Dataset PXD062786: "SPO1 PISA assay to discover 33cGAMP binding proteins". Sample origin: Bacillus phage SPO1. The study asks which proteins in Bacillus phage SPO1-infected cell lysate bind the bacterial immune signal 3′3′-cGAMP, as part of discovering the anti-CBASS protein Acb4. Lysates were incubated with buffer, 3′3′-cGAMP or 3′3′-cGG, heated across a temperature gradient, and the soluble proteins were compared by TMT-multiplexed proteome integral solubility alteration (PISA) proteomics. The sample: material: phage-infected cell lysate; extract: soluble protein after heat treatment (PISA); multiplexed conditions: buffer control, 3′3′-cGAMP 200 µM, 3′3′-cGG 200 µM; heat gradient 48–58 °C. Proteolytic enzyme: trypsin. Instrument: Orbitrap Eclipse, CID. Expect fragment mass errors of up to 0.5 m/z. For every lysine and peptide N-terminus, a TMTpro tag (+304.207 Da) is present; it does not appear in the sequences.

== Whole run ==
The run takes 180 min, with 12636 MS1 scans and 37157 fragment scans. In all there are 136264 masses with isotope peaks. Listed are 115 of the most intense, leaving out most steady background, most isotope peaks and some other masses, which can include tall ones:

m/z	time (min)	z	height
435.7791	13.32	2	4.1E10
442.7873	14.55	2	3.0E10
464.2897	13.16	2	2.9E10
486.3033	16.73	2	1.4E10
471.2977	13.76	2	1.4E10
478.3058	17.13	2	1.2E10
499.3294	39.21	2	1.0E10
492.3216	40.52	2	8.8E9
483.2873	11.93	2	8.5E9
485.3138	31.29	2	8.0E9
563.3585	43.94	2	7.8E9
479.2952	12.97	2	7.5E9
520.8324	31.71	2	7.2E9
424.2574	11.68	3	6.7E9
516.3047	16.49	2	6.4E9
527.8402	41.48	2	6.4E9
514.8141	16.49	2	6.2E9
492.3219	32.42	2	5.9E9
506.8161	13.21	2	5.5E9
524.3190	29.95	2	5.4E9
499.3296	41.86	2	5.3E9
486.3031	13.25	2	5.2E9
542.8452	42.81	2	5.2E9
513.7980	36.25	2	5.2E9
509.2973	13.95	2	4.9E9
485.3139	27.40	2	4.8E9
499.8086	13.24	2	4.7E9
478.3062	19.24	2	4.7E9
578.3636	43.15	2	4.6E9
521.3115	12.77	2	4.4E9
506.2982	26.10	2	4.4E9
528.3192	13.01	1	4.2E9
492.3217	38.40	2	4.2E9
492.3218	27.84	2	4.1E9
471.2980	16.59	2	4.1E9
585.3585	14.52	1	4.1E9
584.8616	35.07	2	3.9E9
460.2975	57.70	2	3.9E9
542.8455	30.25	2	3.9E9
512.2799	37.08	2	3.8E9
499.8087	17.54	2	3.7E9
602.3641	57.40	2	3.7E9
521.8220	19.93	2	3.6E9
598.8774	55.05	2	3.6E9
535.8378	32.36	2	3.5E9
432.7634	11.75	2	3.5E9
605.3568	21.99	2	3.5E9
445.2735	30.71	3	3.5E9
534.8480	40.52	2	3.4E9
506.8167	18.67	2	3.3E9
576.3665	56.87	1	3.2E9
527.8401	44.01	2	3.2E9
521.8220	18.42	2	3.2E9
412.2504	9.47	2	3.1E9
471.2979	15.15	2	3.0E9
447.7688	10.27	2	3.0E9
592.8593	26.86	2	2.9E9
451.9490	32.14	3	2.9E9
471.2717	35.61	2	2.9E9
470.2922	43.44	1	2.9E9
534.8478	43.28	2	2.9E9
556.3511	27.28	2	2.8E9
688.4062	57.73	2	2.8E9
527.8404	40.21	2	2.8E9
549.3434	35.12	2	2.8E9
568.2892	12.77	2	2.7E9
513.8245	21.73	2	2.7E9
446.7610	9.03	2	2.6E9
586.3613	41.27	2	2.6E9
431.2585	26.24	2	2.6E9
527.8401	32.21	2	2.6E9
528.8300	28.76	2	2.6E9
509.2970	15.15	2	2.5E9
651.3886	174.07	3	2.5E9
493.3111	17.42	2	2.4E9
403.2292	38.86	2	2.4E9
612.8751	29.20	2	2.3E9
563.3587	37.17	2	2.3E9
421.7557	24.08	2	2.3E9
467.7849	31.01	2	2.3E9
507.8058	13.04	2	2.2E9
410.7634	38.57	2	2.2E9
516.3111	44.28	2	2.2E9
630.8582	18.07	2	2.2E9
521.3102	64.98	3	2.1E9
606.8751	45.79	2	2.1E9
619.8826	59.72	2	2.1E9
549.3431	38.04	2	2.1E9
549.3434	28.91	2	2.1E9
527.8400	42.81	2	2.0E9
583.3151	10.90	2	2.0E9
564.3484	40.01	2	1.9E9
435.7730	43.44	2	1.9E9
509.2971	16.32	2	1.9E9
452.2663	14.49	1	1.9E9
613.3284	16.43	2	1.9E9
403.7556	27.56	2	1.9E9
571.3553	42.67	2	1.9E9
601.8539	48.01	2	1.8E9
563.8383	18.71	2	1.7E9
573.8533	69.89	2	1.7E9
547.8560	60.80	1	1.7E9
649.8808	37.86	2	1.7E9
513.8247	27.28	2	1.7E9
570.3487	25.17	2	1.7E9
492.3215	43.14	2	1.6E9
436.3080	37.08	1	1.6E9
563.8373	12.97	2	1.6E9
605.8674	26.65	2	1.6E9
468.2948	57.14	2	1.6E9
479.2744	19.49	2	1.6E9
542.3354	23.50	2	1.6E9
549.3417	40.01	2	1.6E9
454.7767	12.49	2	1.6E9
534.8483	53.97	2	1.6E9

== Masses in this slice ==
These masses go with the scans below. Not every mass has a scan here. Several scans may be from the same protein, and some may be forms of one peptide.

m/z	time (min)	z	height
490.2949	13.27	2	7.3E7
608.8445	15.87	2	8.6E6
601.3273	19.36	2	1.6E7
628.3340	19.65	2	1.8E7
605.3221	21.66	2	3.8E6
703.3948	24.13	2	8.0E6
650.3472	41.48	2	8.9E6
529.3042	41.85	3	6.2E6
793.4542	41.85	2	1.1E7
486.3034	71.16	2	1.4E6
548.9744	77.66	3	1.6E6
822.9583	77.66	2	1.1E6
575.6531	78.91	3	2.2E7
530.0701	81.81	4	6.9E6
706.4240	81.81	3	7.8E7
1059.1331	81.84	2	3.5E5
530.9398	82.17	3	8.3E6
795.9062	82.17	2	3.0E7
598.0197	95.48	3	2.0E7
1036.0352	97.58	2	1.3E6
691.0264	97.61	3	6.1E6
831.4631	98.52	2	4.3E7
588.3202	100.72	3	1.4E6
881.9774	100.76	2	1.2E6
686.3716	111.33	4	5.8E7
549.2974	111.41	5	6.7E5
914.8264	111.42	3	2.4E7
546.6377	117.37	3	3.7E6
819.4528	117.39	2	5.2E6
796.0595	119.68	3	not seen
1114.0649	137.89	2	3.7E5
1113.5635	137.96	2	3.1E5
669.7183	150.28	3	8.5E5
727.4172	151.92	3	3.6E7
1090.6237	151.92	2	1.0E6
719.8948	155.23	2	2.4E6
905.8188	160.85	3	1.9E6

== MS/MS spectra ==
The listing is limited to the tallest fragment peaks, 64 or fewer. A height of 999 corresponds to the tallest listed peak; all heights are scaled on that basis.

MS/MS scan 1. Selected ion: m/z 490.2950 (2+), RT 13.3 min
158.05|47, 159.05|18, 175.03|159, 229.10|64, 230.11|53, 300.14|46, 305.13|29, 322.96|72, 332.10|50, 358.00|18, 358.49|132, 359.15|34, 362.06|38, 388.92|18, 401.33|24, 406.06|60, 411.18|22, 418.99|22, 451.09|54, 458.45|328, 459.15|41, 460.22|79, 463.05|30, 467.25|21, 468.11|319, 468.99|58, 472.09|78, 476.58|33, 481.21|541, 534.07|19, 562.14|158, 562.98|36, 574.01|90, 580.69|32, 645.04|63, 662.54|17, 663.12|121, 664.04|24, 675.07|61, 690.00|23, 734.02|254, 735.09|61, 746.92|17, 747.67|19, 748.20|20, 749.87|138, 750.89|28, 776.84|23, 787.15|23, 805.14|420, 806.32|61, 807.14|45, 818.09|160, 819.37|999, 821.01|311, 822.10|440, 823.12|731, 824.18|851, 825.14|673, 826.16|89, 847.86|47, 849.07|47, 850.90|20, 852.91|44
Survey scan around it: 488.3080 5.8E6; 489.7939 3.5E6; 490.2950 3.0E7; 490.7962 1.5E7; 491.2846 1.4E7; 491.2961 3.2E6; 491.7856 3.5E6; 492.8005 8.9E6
Fragment assignments:
175.03 → y1
406.06 → b1
463.05 → b2
481.21 → p-H2O^2
534.07 → a3
562.14 → b3
562.98 → b3 iso1
574.01 → y6
645.04 → b4-H2O
663.12 → b4
664.04 → b4 iso1
734.02 → b5
735.09 → b5 iso1
787.15 → b6-H2O
805.14 → b6
806.32 → b6 iso1
Likeliest peptide: TGVTAAR, probable

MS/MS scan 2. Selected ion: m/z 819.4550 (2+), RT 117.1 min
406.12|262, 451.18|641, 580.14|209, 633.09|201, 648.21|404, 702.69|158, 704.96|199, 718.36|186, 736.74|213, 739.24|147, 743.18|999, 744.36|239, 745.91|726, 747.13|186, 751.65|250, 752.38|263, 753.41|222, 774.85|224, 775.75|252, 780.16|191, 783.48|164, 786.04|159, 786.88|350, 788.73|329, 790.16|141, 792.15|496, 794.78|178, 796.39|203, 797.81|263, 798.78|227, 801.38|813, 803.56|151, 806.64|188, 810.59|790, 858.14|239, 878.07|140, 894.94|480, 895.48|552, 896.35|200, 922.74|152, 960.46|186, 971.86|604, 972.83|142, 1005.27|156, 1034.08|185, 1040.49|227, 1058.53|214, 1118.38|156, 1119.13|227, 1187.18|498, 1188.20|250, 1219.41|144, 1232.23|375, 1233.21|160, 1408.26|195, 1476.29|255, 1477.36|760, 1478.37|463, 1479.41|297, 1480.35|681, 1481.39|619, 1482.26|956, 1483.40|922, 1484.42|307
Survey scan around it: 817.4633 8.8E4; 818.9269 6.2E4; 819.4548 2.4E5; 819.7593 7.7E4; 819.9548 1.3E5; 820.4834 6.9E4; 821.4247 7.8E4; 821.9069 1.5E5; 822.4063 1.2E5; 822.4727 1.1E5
Fragment assignments:
406.12 → b1
451.18 → y1
580.14 → y2
633.09 → b3
743.18 → y3
744.36 → y3 iso1
780.16 → b4
810.59 → p-H2O^2
858.14 → y4
895.48 → b5
896.35 → b5 iso1
1005.27 → y5
1040.49 → b6-H2O
1058.53 → b6
1187.18 → b7
1188.20 → b7 iso1
1232.23 → y7
1233.21 → y7 iso1
Likeliest peptide: TLNFDYEK, secure

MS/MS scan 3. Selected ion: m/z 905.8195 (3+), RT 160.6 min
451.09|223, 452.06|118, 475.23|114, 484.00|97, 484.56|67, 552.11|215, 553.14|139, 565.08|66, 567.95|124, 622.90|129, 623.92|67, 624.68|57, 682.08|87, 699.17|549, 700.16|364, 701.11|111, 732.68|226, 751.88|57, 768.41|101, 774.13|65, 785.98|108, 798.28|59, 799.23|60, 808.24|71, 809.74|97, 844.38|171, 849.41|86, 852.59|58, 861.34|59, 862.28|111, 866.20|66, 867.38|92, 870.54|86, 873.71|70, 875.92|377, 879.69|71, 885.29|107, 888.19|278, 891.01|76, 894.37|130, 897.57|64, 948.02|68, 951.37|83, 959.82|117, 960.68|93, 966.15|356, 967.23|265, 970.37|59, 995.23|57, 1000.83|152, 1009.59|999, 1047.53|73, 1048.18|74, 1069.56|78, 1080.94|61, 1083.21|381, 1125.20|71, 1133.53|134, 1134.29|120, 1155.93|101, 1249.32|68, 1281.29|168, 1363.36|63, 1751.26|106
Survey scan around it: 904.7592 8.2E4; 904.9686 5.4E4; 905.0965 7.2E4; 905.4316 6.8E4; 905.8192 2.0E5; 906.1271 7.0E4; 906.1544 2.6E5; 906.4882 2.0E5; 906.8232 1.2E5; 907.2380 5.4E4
Fragment assignments:
451.09 → y1
475.23 → b2
552.11 → y2
682.08 → b10^2 or y3-NH3
699.17 → y3
732.68 → b11^2
751.88 → b12-H2O^2
798.28 → y4
866.20 → b14-H2O^2
875.92 → b14^2
959.82 → b16^2
966.15 → y6
967.23 → y6 iso1
1133.53 → b19^2
Likeliest peptide: GLPAEQYALDTGNDPAVFTK, probable

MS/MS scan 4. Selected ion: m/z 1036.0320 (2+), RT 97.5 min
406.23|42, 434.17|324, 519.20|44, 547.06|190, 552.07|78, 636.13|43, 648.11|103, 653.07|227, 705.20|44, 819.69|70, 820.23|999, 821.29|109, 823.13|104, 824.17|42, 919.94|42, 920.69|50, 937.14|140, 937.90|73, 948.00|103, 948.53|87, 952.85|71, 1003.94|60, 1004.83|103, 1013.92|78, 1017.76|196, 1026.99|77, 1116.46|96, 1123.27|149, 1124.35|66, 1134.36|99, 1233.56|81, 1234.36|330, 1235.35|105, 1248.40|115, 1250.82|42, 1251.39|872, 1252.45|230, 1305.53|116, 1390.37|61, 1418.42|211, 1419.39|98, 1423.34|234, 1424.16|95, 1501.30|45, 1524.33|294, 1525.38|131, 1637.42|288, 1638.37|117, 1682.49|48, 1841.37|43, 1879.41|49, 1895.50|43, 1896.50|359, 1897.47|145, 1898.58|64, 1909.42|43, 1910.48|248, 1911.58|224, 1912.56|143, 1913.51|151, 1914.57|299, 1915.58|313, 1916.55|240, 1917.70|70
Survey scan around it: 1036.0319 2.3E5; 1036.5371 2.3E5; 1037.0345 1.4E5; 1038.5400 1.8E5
Fragment assignments:
434.17 → b1
519.20 → a2
547.06 → b2
552.07 → y4
636.13 → y5-NH3
648.11 → b3
653.07 → y5
705.20 → b4
820.23 → b5
821.29 → b5 iso1
823.13 → y7
824.17 → y7 iso1
937.14 → y8
1026.99 → p-H2O^2
1123.27 → y10
1124.35 → y10 iso1
1134.36 → b8
1234.36 → y11-NH3
1235.35 → y11-NH3 iso1
1248.40 → b9
1251.39 → y11
1252.45 → y11 iso1
1390.37 → a11
1418.42 → b11
1419.39 → b11 iso1
1423.34 → y13
1424.16 → y13 iso1
1524.33 → y14
1525.38 → y14 iso1
1637.42 → y15
1638.37 → y15 iso1
1682.49 → b13
1896.50 → b15
1897.47 → b15 iso1
Likeliest peptide: EITGDQSVNGITYVDR, secure

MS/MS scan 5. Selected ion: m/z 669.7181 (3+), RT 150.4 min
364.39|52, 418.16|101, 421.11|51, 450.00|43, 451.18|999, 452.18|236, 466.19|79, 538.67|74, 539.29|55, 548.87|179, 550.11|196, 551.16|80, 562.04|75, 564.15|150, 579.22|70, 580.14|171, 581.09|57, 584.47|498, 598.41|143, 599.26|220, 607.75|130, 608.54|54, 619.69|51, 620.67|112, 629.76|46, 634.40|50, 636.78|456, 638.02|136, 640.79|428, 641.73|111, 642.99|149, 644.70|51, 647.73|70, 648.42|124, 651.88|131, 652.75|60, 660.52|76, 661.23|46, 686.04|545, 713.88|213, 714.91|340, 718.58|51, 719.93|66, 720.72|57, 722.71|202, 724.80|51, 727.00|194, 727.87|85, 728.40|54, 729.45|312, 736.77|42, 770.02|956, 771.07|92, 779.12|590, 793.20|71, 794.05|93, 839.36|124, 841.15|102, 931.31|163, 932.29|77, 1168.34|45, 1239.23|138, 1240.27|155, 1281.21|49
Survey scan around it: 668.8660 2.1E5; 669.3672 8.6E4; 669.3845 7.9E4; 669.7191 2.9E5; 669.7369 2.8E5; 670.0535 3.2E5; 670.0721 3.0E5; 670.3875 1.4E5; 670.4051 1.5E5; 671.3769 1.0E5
Fragment assignments:
418.16 → b1
451.18 → y1
452.18 → y1 iso1
548.87 → b7^2
562.04 → y2-H2O
580.14 → y2
581.09 → y2 iso1
584.47 → y7^2 or b8^2
634.40 → y8^2
640.79 → b9^2
642.99 → b3
727.00 → y3
727.87 → y3 iso1
770.02 → b11-H2O^2
779.12 → b11^2
839.36 → b5
1168.34 → y7
Likeliest peptide: LPQPVQEAIM[+15.9949]EK, secure

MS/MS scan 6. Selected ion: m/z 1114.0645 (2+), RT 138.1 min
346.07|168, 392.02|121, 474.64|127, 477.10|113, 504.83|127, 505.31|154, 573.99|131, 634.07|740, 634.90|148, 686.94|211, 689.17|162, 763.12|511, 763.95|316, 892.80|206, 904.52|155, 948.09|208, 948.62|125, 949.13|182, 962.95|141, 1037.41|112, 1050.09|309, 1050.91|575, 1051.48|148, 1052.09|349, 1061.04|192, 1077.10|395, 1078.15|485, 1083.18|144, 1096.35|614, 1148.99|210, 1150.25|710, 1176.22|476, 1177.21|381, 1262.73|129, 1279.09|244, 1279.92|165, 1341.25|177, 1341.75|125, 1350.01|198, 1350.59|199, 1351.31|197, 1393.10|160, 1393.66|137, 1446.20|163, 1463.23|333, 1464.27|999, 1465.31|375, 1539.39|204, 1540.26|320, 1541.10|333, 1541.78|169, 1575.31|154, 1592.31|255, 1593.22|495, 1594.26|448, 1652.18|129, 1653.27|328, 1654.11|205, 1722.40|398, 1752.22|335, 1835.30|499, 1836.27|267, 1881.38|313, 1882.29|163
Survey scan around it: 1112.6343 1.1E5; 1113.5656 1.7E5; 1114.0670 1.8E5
Fragment assignments:
346.07 → y3
392.02 → b1
505.31 → b2
948.62 → b6
1393.66 → b10-NH3
Likeliest peptide: SLEEGQEVSFEIVEGNR selected as M+1, secure

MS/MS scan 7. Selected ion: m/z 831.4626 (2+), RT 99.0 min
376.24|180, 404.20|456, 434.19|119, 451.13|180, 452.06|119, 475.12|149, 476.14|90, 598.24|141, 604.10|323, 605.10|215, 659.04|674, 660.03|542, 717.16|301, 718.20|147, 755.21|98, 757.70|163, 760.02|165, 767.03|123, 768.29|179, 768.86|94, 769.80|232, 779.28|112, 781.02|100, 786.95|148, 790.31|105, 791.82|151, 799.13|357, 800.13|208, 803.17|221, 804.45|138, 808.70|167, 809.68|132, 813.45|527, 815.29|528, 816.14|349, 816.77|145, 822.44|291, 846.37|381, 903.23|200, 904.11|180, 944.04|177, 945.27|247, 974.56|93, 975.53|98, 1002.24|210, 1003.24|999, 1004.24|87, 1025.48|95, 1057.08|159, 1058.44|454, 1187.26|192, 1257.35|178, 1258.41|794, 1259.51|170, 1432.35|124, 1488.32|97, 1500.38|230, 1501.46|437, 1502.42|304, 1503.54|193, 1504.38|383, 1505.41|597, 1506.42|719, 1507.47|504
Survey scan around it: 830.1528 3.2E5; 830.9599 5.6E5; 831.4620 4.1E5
Fragment assignments:
376.24 → a1
404.20 → b1
434.19 → y4
475.12 → b2
604.10 → b3
659.04 → y7
717.16 → b4
718.20 → b4 iso1
815.29 → y9
816.14 → y9 iso1
846.37 → b5
903.23 → b6
1002.24 → b7
1257.35 → y13
Likeliest peptide: VAELEGVPGASATR selected as M+1, secure

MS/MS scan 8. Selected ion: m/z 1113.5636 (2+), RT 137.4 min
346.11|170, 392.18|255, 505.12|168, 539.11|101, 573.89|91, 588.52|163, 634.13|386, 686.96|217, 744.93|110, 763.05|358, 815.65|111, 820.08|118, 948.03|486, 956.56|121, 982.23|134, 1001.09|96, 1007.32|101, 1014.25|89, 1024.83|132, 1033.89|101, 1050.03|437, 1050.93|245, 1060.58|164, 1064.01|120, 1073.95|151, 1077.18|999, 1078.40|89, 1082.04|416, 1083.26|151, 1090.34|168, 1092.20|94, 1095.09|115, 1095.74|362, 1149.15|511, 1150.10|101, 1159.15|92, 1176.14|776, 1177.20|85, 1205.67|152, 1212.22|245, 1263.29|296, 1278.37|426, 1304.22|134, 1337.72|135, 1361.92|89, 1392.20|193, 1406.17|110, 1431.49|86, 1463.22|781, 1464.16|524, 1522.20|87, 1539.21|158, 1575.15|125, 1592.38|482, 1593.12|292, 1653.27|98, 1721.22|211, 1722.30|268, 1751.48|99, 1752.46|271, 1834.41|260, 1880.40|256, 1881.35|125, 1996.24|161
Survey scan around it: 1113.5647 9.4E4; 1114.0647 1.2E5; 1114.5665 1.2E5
Fragment assignments:
505.12 → b2
573.89 → y5
634.13 → b3
686.96 → y6
744.93 → b4-H2O
763.05 → b4
820.08 → b5
948.03 → b6
1050.03 → y9
1050.93 → y9 iso1
1077.18 → b7
1149.15 → y10
1150.10 → y10 iso1
1159.15 → b8-NH3
1176.14 → b8
1177.20 → b8 iso1
1263.29 → b9
1278.37 → y11
1463.22 → y13
1464.16 → y13 iso1
1592.38 → y14
1751.48 → b13
1834.41 → y16
Likeliest peptide: SLEEGQEVSFEIVEGNR, secure

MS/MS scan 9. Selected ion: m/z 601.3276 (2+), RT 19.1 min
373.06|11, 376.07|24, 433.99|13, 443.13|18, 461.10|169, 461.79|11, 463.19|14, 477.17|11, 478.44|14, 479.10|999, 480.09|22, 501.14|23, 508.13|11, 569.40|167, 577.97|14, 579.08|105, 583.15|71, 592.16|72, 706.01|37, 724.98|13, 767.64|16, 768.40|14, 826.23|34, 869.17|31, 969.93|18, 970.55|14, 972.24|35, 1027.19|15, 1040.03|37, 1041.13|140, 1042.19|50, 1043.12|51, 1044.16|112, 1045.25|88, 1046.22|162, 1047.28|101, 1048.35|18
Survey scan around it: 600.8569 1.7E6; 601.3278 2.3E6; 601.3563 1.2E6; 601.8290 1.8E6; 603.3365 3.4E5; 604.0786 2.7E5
Fragment assignments:
376.07 → b1
479.10 → y4-NH3
480.09 → y4-NH3 iso1
592.16 → p-H2O^2
706.01 → b5
826.23 → y8
869.17 → b6
Likeliest peptide: ATTGAYTGR, secure

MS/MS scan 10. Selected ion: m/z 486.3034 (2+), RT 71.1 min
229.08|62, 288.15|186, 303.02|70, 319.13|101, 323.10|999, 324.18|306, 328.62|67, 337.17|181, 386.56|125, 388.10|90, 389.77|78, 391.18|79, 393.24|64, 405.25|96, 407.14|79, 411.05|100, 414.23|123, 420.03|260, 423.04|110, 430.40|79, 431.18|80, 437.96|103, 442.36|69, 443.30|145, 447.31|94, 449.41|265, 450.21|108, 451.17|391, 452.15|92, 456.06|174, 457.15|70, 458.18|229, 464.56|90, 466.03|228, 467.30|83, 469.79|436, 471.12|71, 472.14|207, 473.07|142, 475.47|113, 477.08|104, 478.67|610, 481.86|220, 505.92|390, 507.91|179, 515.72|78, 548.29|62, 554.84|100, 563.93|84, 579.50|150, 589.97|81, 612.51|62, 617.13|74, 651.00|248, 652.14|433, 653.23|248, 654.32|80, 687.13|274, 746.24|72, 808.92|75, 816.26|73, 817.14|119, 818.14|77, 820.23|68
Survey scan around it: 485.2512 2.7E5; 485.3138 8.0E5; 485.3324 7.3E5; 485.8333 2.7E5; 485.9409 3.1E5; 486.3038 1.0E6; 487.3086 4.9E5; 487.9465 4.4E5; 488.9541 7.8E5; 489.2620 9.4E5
Fragment assignments: none made
Likeliest peptide: unassigned

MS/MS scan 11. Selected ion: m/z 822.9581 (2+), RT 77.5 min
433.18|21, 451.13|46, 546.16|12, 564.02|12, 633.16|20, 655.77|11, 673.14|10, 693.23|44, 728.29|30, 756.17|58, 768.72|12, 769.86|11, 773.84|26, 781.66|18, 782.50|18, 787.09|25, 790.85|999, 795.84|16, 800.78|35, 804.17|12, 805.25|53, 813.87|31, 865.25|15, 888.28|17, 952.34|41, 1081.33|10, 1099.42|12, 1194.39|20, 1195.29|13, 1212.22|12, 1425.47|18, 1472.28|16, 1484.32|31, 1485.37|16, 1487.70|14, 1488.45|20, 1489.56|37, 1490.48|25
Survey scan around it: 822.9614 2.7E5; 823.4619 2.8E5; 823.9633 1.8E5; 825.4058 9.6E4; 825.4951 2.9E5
Fragment assignments:
451.13 → y1
693.23 → y3
813.87 → p-H2O^2
952.34 → b6
Likeliest peptide: QLSGM[+15.9949]DELK, secure

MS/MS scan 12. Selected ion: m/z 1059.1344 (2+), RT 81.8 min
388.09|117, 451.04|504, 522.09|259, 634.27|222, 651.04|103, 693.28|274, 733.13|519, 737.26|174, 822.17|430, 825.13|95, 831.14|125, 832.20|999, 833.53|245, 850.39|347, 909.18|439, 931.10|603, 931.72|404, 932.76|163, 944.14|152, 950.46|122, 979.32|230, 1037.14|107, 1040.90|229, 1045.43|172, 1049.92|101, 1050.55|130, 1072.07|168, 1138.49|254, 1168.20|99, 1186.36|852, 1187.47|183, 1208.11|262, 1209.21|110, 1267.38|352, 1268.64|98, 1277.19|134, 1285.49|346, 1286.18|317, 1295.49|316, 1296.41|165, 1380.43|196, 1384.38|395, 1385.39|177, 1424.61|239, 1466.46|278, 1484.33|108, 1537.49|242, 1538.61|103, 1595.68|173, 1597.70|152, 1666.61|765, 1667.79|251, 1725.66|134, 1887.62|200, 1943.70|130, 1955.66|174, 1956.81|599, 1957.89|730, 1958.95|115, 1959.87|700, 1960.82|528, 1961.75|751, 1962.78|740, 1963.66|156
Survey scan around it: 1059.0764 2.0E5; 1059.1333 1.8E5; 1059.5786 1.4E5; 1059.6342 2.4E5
Fragment assignments:
451.04 → y1
634.27 → y8^2
693.28 → y3
737.26 → b1
822.17 → y4
850.39 → b2
950.46 → y5
979.32 → b3
1049.92 → p-H2O^2
1138.49 → y7
1267.38 → y8
1295.49 → b6
1296.41 → b6 iso1
1380.43 → y9
1424.61 → b7
1666.61 → b9
1667.79 → b9 iso1
Likeliest peptide: KIESTQELEK, secure

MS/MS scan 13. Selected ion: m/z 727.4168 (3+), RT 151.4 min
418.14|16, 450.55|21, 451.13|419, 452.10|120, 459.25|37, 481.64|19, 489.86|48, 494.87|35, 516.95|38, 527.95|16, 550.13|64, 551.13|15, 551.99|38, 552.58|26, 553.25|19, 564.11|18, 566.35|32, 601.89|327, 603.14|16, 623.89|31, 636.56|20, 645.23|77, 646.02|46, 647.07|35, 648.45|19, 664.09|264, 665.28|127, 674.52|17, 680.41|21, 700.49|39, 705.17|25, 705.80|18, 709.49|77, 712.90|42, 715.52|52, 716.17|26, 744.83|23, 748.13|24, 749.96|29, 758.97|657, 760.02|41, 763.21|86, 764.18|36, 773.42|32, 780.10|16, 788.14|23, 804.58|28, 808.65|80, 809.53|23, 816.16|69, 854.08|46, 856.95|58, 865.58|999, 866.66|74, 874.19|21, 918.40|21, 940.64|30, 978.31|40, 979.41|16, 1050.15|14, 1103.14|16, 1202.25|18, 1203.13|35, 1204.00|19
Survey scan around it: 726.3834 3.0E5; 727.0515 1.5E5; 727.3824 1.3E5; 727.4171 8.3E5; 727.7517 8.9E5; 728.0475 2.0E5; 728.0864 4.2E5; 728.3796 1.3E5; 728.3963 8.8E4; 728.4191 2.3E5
Fragment assignments:
451.13 → y1
452.10 → y1 iso1
550.13 → y2
551.13 → y2 iso1
601.89 → b9^2
645.23 → b10^2
664.09 → y3
665.28 → y3 iso1
758.97 → b12^2
763.21 → y4
764.18 → y4 iso1
865.58 → b14^2
978.31 → y6
979.41 → y6 iso1
Likeliest peptide: IAEGLEADVSQVNVK, secure

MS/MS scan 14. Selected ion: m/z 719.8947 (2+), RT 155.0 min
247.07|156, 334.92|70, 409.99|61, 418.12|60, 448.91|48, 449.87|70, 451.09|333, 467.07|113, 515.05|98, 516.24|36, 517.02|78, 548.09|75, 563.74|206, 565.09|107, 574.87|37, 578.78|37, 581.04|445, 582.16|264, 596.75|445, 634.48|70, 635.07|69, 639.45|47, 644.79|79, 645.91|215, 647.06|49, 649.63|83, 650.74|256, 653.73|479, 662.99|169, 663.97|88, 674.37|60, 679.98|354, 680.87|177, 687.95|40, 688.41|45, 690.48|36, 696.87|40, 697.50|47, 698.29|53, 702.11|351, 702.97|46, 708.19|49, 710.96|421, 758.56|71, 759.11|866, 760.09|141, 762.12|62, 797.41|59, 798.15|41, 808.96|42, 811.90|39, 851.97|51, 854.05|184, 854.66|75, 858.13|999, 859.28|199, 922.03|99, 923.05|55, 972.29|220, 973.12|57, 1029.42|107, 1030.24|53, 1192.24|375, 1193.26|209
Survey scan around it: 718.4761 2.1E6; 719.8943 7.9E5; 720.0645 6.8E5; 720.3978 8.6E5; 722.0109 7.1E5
Fragment assignments:
247.07 → y2
409.99 → y3
418.12 → b1
448.91 → y4-H2O
449.87 → y4-NH3
467.07 → y4
515.05 → b2-H2O
516.24 → b2-H2O iso1
581.04 → y5
645.91 → b3
647.06 → b3 iso1
662.99 → y6-NH3
663.97 → y6-NH3 iso1
679.98 → y6
680.87 → y6 iso1
710.96 → p-H2O^2
759.11 → b4
760.09 → b4 iso1
858.13 → b5
859.28 → b5 iso1
972.29 → b6
973.12 → b6 iso1
1029.42 → b7
1030.24 → b7 iso1
1192.24 → b8
1193.26 → b8 iso1
Likeliest peptide: LDLIVNGYNN, secure

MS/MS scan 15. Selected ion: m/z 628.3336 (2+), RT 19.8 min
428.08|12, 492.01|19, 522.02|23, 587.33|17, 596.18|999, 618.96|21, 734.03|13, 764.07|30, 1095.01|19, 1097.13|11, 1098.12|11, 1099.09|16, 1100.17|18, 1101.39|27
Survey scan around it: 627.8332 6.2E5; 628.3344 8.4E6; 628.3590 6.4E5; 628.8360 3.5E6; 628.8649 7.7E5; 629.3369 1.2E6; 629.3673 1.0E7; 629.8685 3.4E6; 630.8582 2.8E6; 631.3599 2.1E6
Fragment assignments: none made
Likeliest peptide: TQTEGM[+15.9949]LR, uncertain

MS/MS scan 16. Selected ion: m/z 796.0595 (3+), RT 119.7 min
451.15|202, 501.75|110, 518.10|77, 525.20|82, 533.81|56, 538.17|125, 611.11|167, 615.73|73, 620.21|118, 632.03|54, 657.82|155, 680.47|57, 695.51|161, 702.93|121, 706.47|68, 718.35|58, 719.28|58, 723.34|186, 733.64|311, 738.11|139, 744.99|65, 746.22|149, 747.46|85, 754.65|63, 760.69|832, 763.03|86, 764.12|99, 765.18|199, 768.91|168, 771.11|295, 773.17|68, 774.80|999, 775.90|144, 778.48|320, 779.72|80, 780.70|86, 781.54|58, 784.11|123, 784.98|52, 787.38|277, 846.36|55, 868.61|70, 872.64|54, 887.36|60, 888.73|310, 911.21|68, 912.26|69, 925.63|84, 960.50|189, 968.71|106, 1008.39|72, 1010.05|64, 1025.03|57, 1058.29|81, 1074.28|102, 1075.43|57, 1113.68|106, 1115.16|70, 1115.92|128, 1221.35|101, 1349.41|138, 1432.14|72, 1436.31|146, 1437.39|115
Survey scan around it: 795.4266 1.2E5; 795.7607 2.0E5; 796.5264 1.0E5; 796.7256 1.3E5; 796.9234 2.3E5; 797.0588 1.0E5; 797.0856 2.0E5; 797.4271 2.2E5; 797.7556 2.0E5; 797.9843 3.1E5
Fragment assignments:
501.75 → b5^2
611.11 → y5
615.73 → b7^2
680.47 → b8^2
718.35 → b3
723.34 → y6-NH3
744.99 → b9^2
888.73 → b12^2
1058.29 → b15^2
Likeliest peptide: WNLHM[+15.9949]IDEETGEPIEPR, probable

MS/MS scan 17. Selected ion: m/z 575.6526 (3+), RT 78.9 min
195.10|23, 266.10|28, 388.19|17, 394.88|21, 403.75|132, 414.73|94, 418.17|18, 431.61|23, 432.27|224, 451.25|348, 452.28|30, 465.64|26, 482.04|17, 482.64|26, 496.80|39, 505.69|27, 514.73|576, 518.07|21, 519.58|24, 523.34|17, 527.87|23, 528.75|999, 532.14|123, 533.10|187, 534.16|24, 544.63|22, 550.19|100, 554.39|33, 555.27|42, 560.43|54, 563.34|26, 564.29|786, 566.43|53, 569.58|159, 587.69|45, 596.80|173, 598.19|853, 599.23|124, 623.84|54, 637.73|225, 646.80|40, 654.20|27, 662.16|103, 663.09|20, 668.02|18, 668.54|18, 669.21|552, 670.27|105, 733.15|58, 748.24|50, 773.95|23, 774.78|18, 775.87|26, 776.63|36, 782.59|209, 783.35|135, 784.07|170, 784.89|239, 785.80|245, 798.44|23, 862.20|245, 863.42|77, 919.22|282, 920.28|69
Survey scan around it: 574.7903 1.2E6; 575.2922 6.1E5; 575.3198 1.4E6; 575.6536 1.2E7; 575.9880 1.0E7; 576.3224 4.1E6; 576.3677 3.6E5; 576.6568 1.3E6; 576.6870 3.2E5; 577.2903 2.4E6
Fragment assignments:
403.75 → y4^2
418.17 → b1
431.61 → b5^2
432.27 → y5^2
451.25 → y1 or b6-H2O^2
496.80 → y6^2
519.58 → b7-H2O^2
528.75 → b7^2
532.14 → y7^2
533.10 → b2
534.16 → b2 iso1
564.29 → b8^2
569.58 → p-H2O^3
596.80 → y8^2
598.19 → y2
599.23 → y2 iso1
637.73 → b9^2
654.20 → y9^2
662.16 → b3
663.09 → b3 iso1
669.21 → y3
670.27 → y3 iso1
733.15 → b4
862.20 → b5
919.22 → b6
920.28 → b6 iso1
Likeliest peptide: IDEAEGHAFK, secure

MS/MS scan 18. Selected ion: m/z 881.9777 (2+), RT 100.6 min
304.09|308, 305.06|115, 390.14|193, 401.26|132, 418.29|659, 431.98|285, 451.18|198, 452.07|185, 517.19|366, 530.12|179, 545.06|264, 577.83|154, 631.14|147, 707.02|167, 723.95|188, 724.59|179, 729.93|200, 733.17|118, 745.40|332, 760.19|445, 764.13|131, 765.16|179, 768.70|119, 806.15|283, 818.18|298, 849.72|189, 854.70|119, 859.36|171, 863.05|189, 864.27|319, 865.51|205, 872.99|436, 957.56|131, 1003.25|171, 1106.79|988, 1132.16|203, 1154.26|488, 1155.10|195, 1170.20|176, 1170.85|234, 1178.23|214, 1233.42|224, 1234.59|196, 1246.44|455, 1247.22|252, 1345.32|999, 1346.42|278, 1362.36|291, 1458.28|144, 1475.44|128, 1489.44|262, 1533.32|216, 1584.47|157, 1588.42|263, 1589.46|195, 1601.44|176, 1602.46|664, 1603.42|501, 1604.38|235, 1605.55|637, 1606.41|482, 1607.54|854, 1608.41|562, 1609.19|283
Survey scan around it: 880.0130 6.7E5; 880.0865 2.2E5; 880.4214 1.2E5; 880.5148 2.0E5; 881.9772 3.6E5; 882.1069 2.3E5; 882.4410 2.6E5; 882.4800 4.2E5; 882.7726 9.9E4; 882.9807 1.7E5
Fragment assignments:
390.14 → a1
401.26 → y3
418.29 → b1
517.19 → b2
530.12 → y4
631.14 → b3
760.19 → b4
872.99 → p-H2O^2
1003.25 → y8
1132.16 → y9
1233.42 → b8
1234.59 → b8 iso1
1246.44 → y10
1345.32 → y11
1346.42 → y11 iso1
1362.36 → b9
1475.44 → b10
1588.42 → b11
1589.46 → b11 iso1
Likeliest peptide: IVNEETNEELIR, secure

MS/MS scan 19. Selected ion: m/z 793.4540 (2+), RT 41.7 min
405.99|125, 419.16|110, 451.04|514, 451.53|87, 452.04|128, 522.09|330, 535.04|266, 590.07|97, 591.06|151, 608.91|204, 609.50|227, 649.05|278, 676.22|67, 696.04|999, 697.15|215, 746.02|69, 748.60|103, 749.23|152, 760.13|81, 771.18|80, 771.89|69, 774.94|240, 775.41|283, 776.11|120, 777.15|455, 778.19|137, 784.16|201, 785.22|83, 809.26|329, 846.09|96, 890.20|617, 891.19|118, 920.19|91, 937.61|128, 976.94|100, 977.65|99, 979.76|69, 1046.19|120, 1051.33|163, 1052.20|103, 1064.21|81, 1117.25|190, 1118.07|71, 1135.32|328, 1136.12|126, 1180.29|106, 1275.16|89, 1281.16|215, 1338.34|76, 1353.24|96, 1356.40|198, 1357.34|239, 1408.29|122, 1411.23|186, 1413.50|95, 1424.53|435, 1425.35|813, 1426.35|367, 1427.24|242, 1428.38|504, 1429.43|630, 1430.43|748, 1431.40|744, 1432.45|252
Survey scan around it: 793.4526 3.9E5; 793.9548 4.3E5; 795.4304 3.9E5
Fragment assignments:
405.99 → b1
451.04 → y1
522.09 → y2
535.04 → b2
591.06 → y3-H2O or y8^2
649.05 → b3
696.04 → y4
697.15 → y4 iso1
760.13 → b4-NH3
777.15 → b4
778.19 → b4 iso1
784.16 → p-H2O^2
809.26 → y5
890.20 → b5
891.19 → b5 iso1
1051.33 → y7
1052.20 → y7 iso1
1064.21 → b7
1117.25 → b8-H2O
1118.07 → b8-H2O iso1
1135.32 → b8
1136.12 → b8 iso1
1180.29 → y8
Likeliest peptide: TENQISSAK, secure

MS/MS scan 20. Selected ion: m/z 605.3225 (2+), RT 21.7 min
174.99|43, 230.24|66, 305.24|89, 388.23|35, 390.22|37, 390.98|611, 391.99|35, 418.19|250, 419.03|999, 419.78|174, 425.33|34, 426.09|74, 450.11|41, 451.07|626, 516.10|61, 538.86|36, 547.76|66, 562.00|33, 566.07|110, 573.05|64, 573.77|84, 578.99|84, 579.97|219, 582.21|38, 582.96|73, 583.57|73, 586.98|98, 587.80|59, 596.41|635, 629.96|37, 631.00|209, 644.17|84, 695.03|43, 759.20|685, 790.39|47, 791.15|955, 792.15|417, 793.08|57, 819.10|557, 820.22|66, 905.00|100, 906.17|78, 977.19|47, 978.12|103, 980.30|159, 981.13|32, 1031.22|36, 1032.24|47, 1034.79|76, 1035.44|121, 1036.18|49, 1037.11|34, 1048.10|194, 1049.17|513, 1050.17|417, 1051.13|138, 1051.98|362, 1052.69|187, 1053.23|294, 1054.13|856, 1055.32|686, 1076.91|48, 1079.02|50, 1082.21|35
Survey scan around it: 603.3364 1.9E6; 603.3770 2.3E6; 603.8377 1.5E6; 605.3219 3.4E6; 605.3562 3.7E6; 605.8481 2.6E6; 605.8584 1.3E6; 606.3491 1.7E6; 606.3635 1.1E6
Fragment assignments:
174.99 → y1
390.22 → a1
390.98 → y3
391.99 → y3 iso1
418.19 → b1
596.41 → p-H2O^2
792.15 → y7
793.08 → y7 iso1
819.10 → b5
820.22 → b5 iso1
1035.44 → b7
Likeliest peptide: LTGQDSER, favoured

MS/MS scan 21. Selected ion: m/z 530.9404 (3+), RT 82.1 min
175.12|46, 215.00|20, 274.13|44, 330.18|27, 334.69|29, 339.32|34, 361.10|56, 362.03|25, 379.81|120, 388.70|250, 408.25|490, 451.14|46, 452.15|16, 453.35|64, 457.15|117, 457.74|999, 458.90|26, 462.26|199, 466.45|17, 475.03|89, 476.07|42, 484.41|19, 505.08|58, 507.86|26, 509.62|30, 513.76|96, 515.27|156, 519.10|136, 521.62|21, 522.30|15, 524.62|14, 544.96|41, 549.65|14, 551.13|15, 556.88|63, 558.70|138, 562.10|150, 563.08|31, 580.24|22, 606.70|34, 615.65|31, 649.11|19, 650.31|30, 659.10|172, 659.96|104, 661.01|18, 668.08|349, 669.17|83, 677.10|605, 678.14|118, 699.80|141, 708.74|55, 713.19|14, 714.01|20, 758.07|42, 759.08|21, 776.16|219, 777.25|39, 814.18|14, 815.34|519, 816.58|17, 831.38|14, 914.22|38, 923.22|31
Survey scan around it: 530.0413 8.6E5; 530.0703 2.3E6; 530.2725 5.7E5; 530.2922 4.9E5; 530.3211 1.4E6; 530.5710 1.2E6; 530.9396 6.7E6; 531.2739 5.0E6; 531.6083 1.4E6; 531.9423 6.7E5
Fragment assignments:
274.13 → y2
361.10 → y3
388.70 → y7^2
408.25 → b4^2
457.15 → y4-H2O
457.74 → b5^2
462.26 → y8^2
475.03 → y4
505.08 → b2
515.27 → b6^2
558.70 → b7^2
562.10 → y5
563.08 → y5 iso1
606.70 → b8-H2O^2
615.65 → b8^2
659.10 → b9^2 or y6-H2O
668.08 → b3
669.17 → b3 iso1
677.10 → y6
678.14 → y6 iso1
699.80 → b10-H2O^2
708.74 → b10^2
776.16 → y7
777.25 → y7 iso1
815.34 → b4
914.22 → b5
923.22 → y8
Likeliest peptide: EAYFVDSNSVR, secure

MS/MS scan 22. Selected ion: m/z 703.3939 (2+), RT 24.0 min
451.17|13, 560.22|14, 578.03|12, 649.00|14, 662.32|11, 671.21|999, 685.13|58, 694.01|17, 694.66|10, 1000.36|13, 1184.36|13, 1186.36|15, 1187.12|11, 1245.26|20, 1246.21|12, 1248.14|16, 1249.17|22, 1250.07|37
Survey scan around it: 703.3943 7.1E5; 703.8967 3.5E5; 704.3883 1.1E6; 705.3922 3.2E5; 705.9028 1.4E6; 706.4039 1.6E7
Fragment assignments:
451.17 → y1
Likeliest peptide: TTAEM[+15.9949]TK, uncertain

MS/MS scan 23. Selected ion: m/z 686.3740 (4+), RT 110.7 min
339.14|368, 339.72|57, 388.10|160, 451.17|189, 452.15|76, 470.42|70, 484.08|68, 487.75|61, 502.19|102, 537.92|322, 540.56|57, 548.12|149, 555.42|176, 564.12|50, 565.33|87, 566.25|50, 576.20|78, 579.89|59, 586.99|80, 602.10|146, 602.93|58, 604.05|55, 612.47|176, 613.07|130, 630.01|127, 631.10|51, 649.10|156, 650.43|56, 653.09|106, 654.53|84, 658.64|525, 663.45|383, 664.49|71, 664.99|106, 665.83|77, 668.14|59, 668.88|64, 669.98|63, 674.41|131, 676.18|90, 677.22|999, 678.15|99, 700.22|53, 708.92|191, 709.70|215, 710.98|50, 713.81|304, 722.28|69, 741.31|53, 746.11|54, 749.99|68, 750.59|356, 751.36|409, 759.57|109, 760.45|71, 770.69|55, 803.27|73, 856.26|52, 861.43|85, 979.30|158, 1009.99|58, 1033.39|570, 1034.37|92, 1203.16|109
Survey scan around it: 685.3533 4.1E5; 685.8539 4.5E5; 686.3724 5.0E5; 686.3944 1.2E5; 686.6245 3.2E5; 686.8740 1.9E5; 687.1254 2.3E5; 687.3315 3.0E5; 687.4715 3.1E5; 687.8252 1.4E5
Fragment assignments:
339.14 → y3^2
451.17 → y1
502.19 → b6^2
555.42 → y4^2
602.10 → b8^2
613.07 → y5^2
658.64 → b9^2
663.45 → y6^2
677.22 → y3
678.15 → y3 iso1
700.22 → b10-H2O^2
709.70 → b10^2
713.81 → y7^2
741.31 → b4
750.59 → b11-H2O^2
759.57 → b11^2
856.26 → b5
861.43 → y10-H2O^2
1033.39 → b13^2
1203.16 → b8
Likeliest peptide: M[+15.9949]TTSDFAEITTDKPEK, secure

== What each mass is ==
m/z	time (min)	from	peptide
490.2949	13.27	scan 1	TGVTAAR
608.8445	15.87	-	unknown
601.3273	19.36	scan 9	ATTGAYTGR
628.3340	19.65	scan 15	TQTEGM[+15.9949]LR (uncertain)
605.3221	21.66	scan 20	LTGQDSER (uncertain)
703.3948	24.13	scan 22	TTAEM[+15.9949]TK (uncertain)
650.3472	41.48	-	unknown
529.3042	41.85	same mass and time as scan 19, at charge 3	TENQISSAK
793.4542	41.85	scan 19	TENQISSAK
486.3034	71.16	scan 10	unknown
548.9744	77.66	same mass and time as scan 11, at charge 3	QLSGM[+15.9949]DELK
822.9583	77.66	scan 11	QLSGM[+15.9949]DELK
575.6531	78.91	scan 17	IDEAEGHAFK
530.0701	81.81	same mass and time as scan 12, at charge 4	KIESTQELEK
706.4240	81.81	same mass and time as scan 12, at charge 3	KIESTQELEK
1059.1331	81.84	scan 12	KIESTQELEK
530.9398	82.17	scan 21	EAYFVDSNSVR
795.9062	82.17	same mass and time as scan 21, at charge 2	EAYFVDSNSVR
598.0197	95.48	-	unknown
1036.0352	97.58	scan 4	EITGDQSVNGITYVDR
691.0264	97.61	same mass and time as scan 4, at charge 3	EITGDQSVNGITYVDR
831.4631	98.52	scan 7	VAELEGVPGASATR selected as M+1
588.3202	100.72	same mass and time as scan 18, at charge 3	IVNEETNEELIR
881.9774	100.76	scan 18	IVNEETNEELIR
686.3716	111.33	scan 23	M[+15.9949]TTSDFAEITTDKPEK
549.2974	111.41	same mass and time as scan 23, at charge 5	M[+15.9949]TTSDFAEITTDKPEK
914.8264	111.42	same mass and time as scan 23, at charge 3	M[+15.9949]TTSDFAEITTDKPEK
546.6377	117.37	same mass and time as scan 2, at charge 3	TLNFDYEK
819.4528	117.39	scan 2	TLNFDYEK
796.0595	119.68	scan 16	WNLHM[+15.9949]IDEETGEPIEPR
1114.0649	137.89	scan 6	SLEEGQEVSFEIVEGNR selected as M+1
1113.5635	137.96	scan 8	SLEEGQEVSFEIVEGNR
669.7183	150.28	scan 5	LPQPVQEAIM[+15.9949]EK
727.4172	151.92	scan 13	IAEGLEADVSQVNVK
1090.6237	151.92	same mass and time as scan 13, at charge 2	IAEGLEADVSQVNVK
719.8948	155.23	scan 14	LDLIVNGYNN
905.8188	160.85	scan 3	GLPAEQYALDTGNDPAVFTK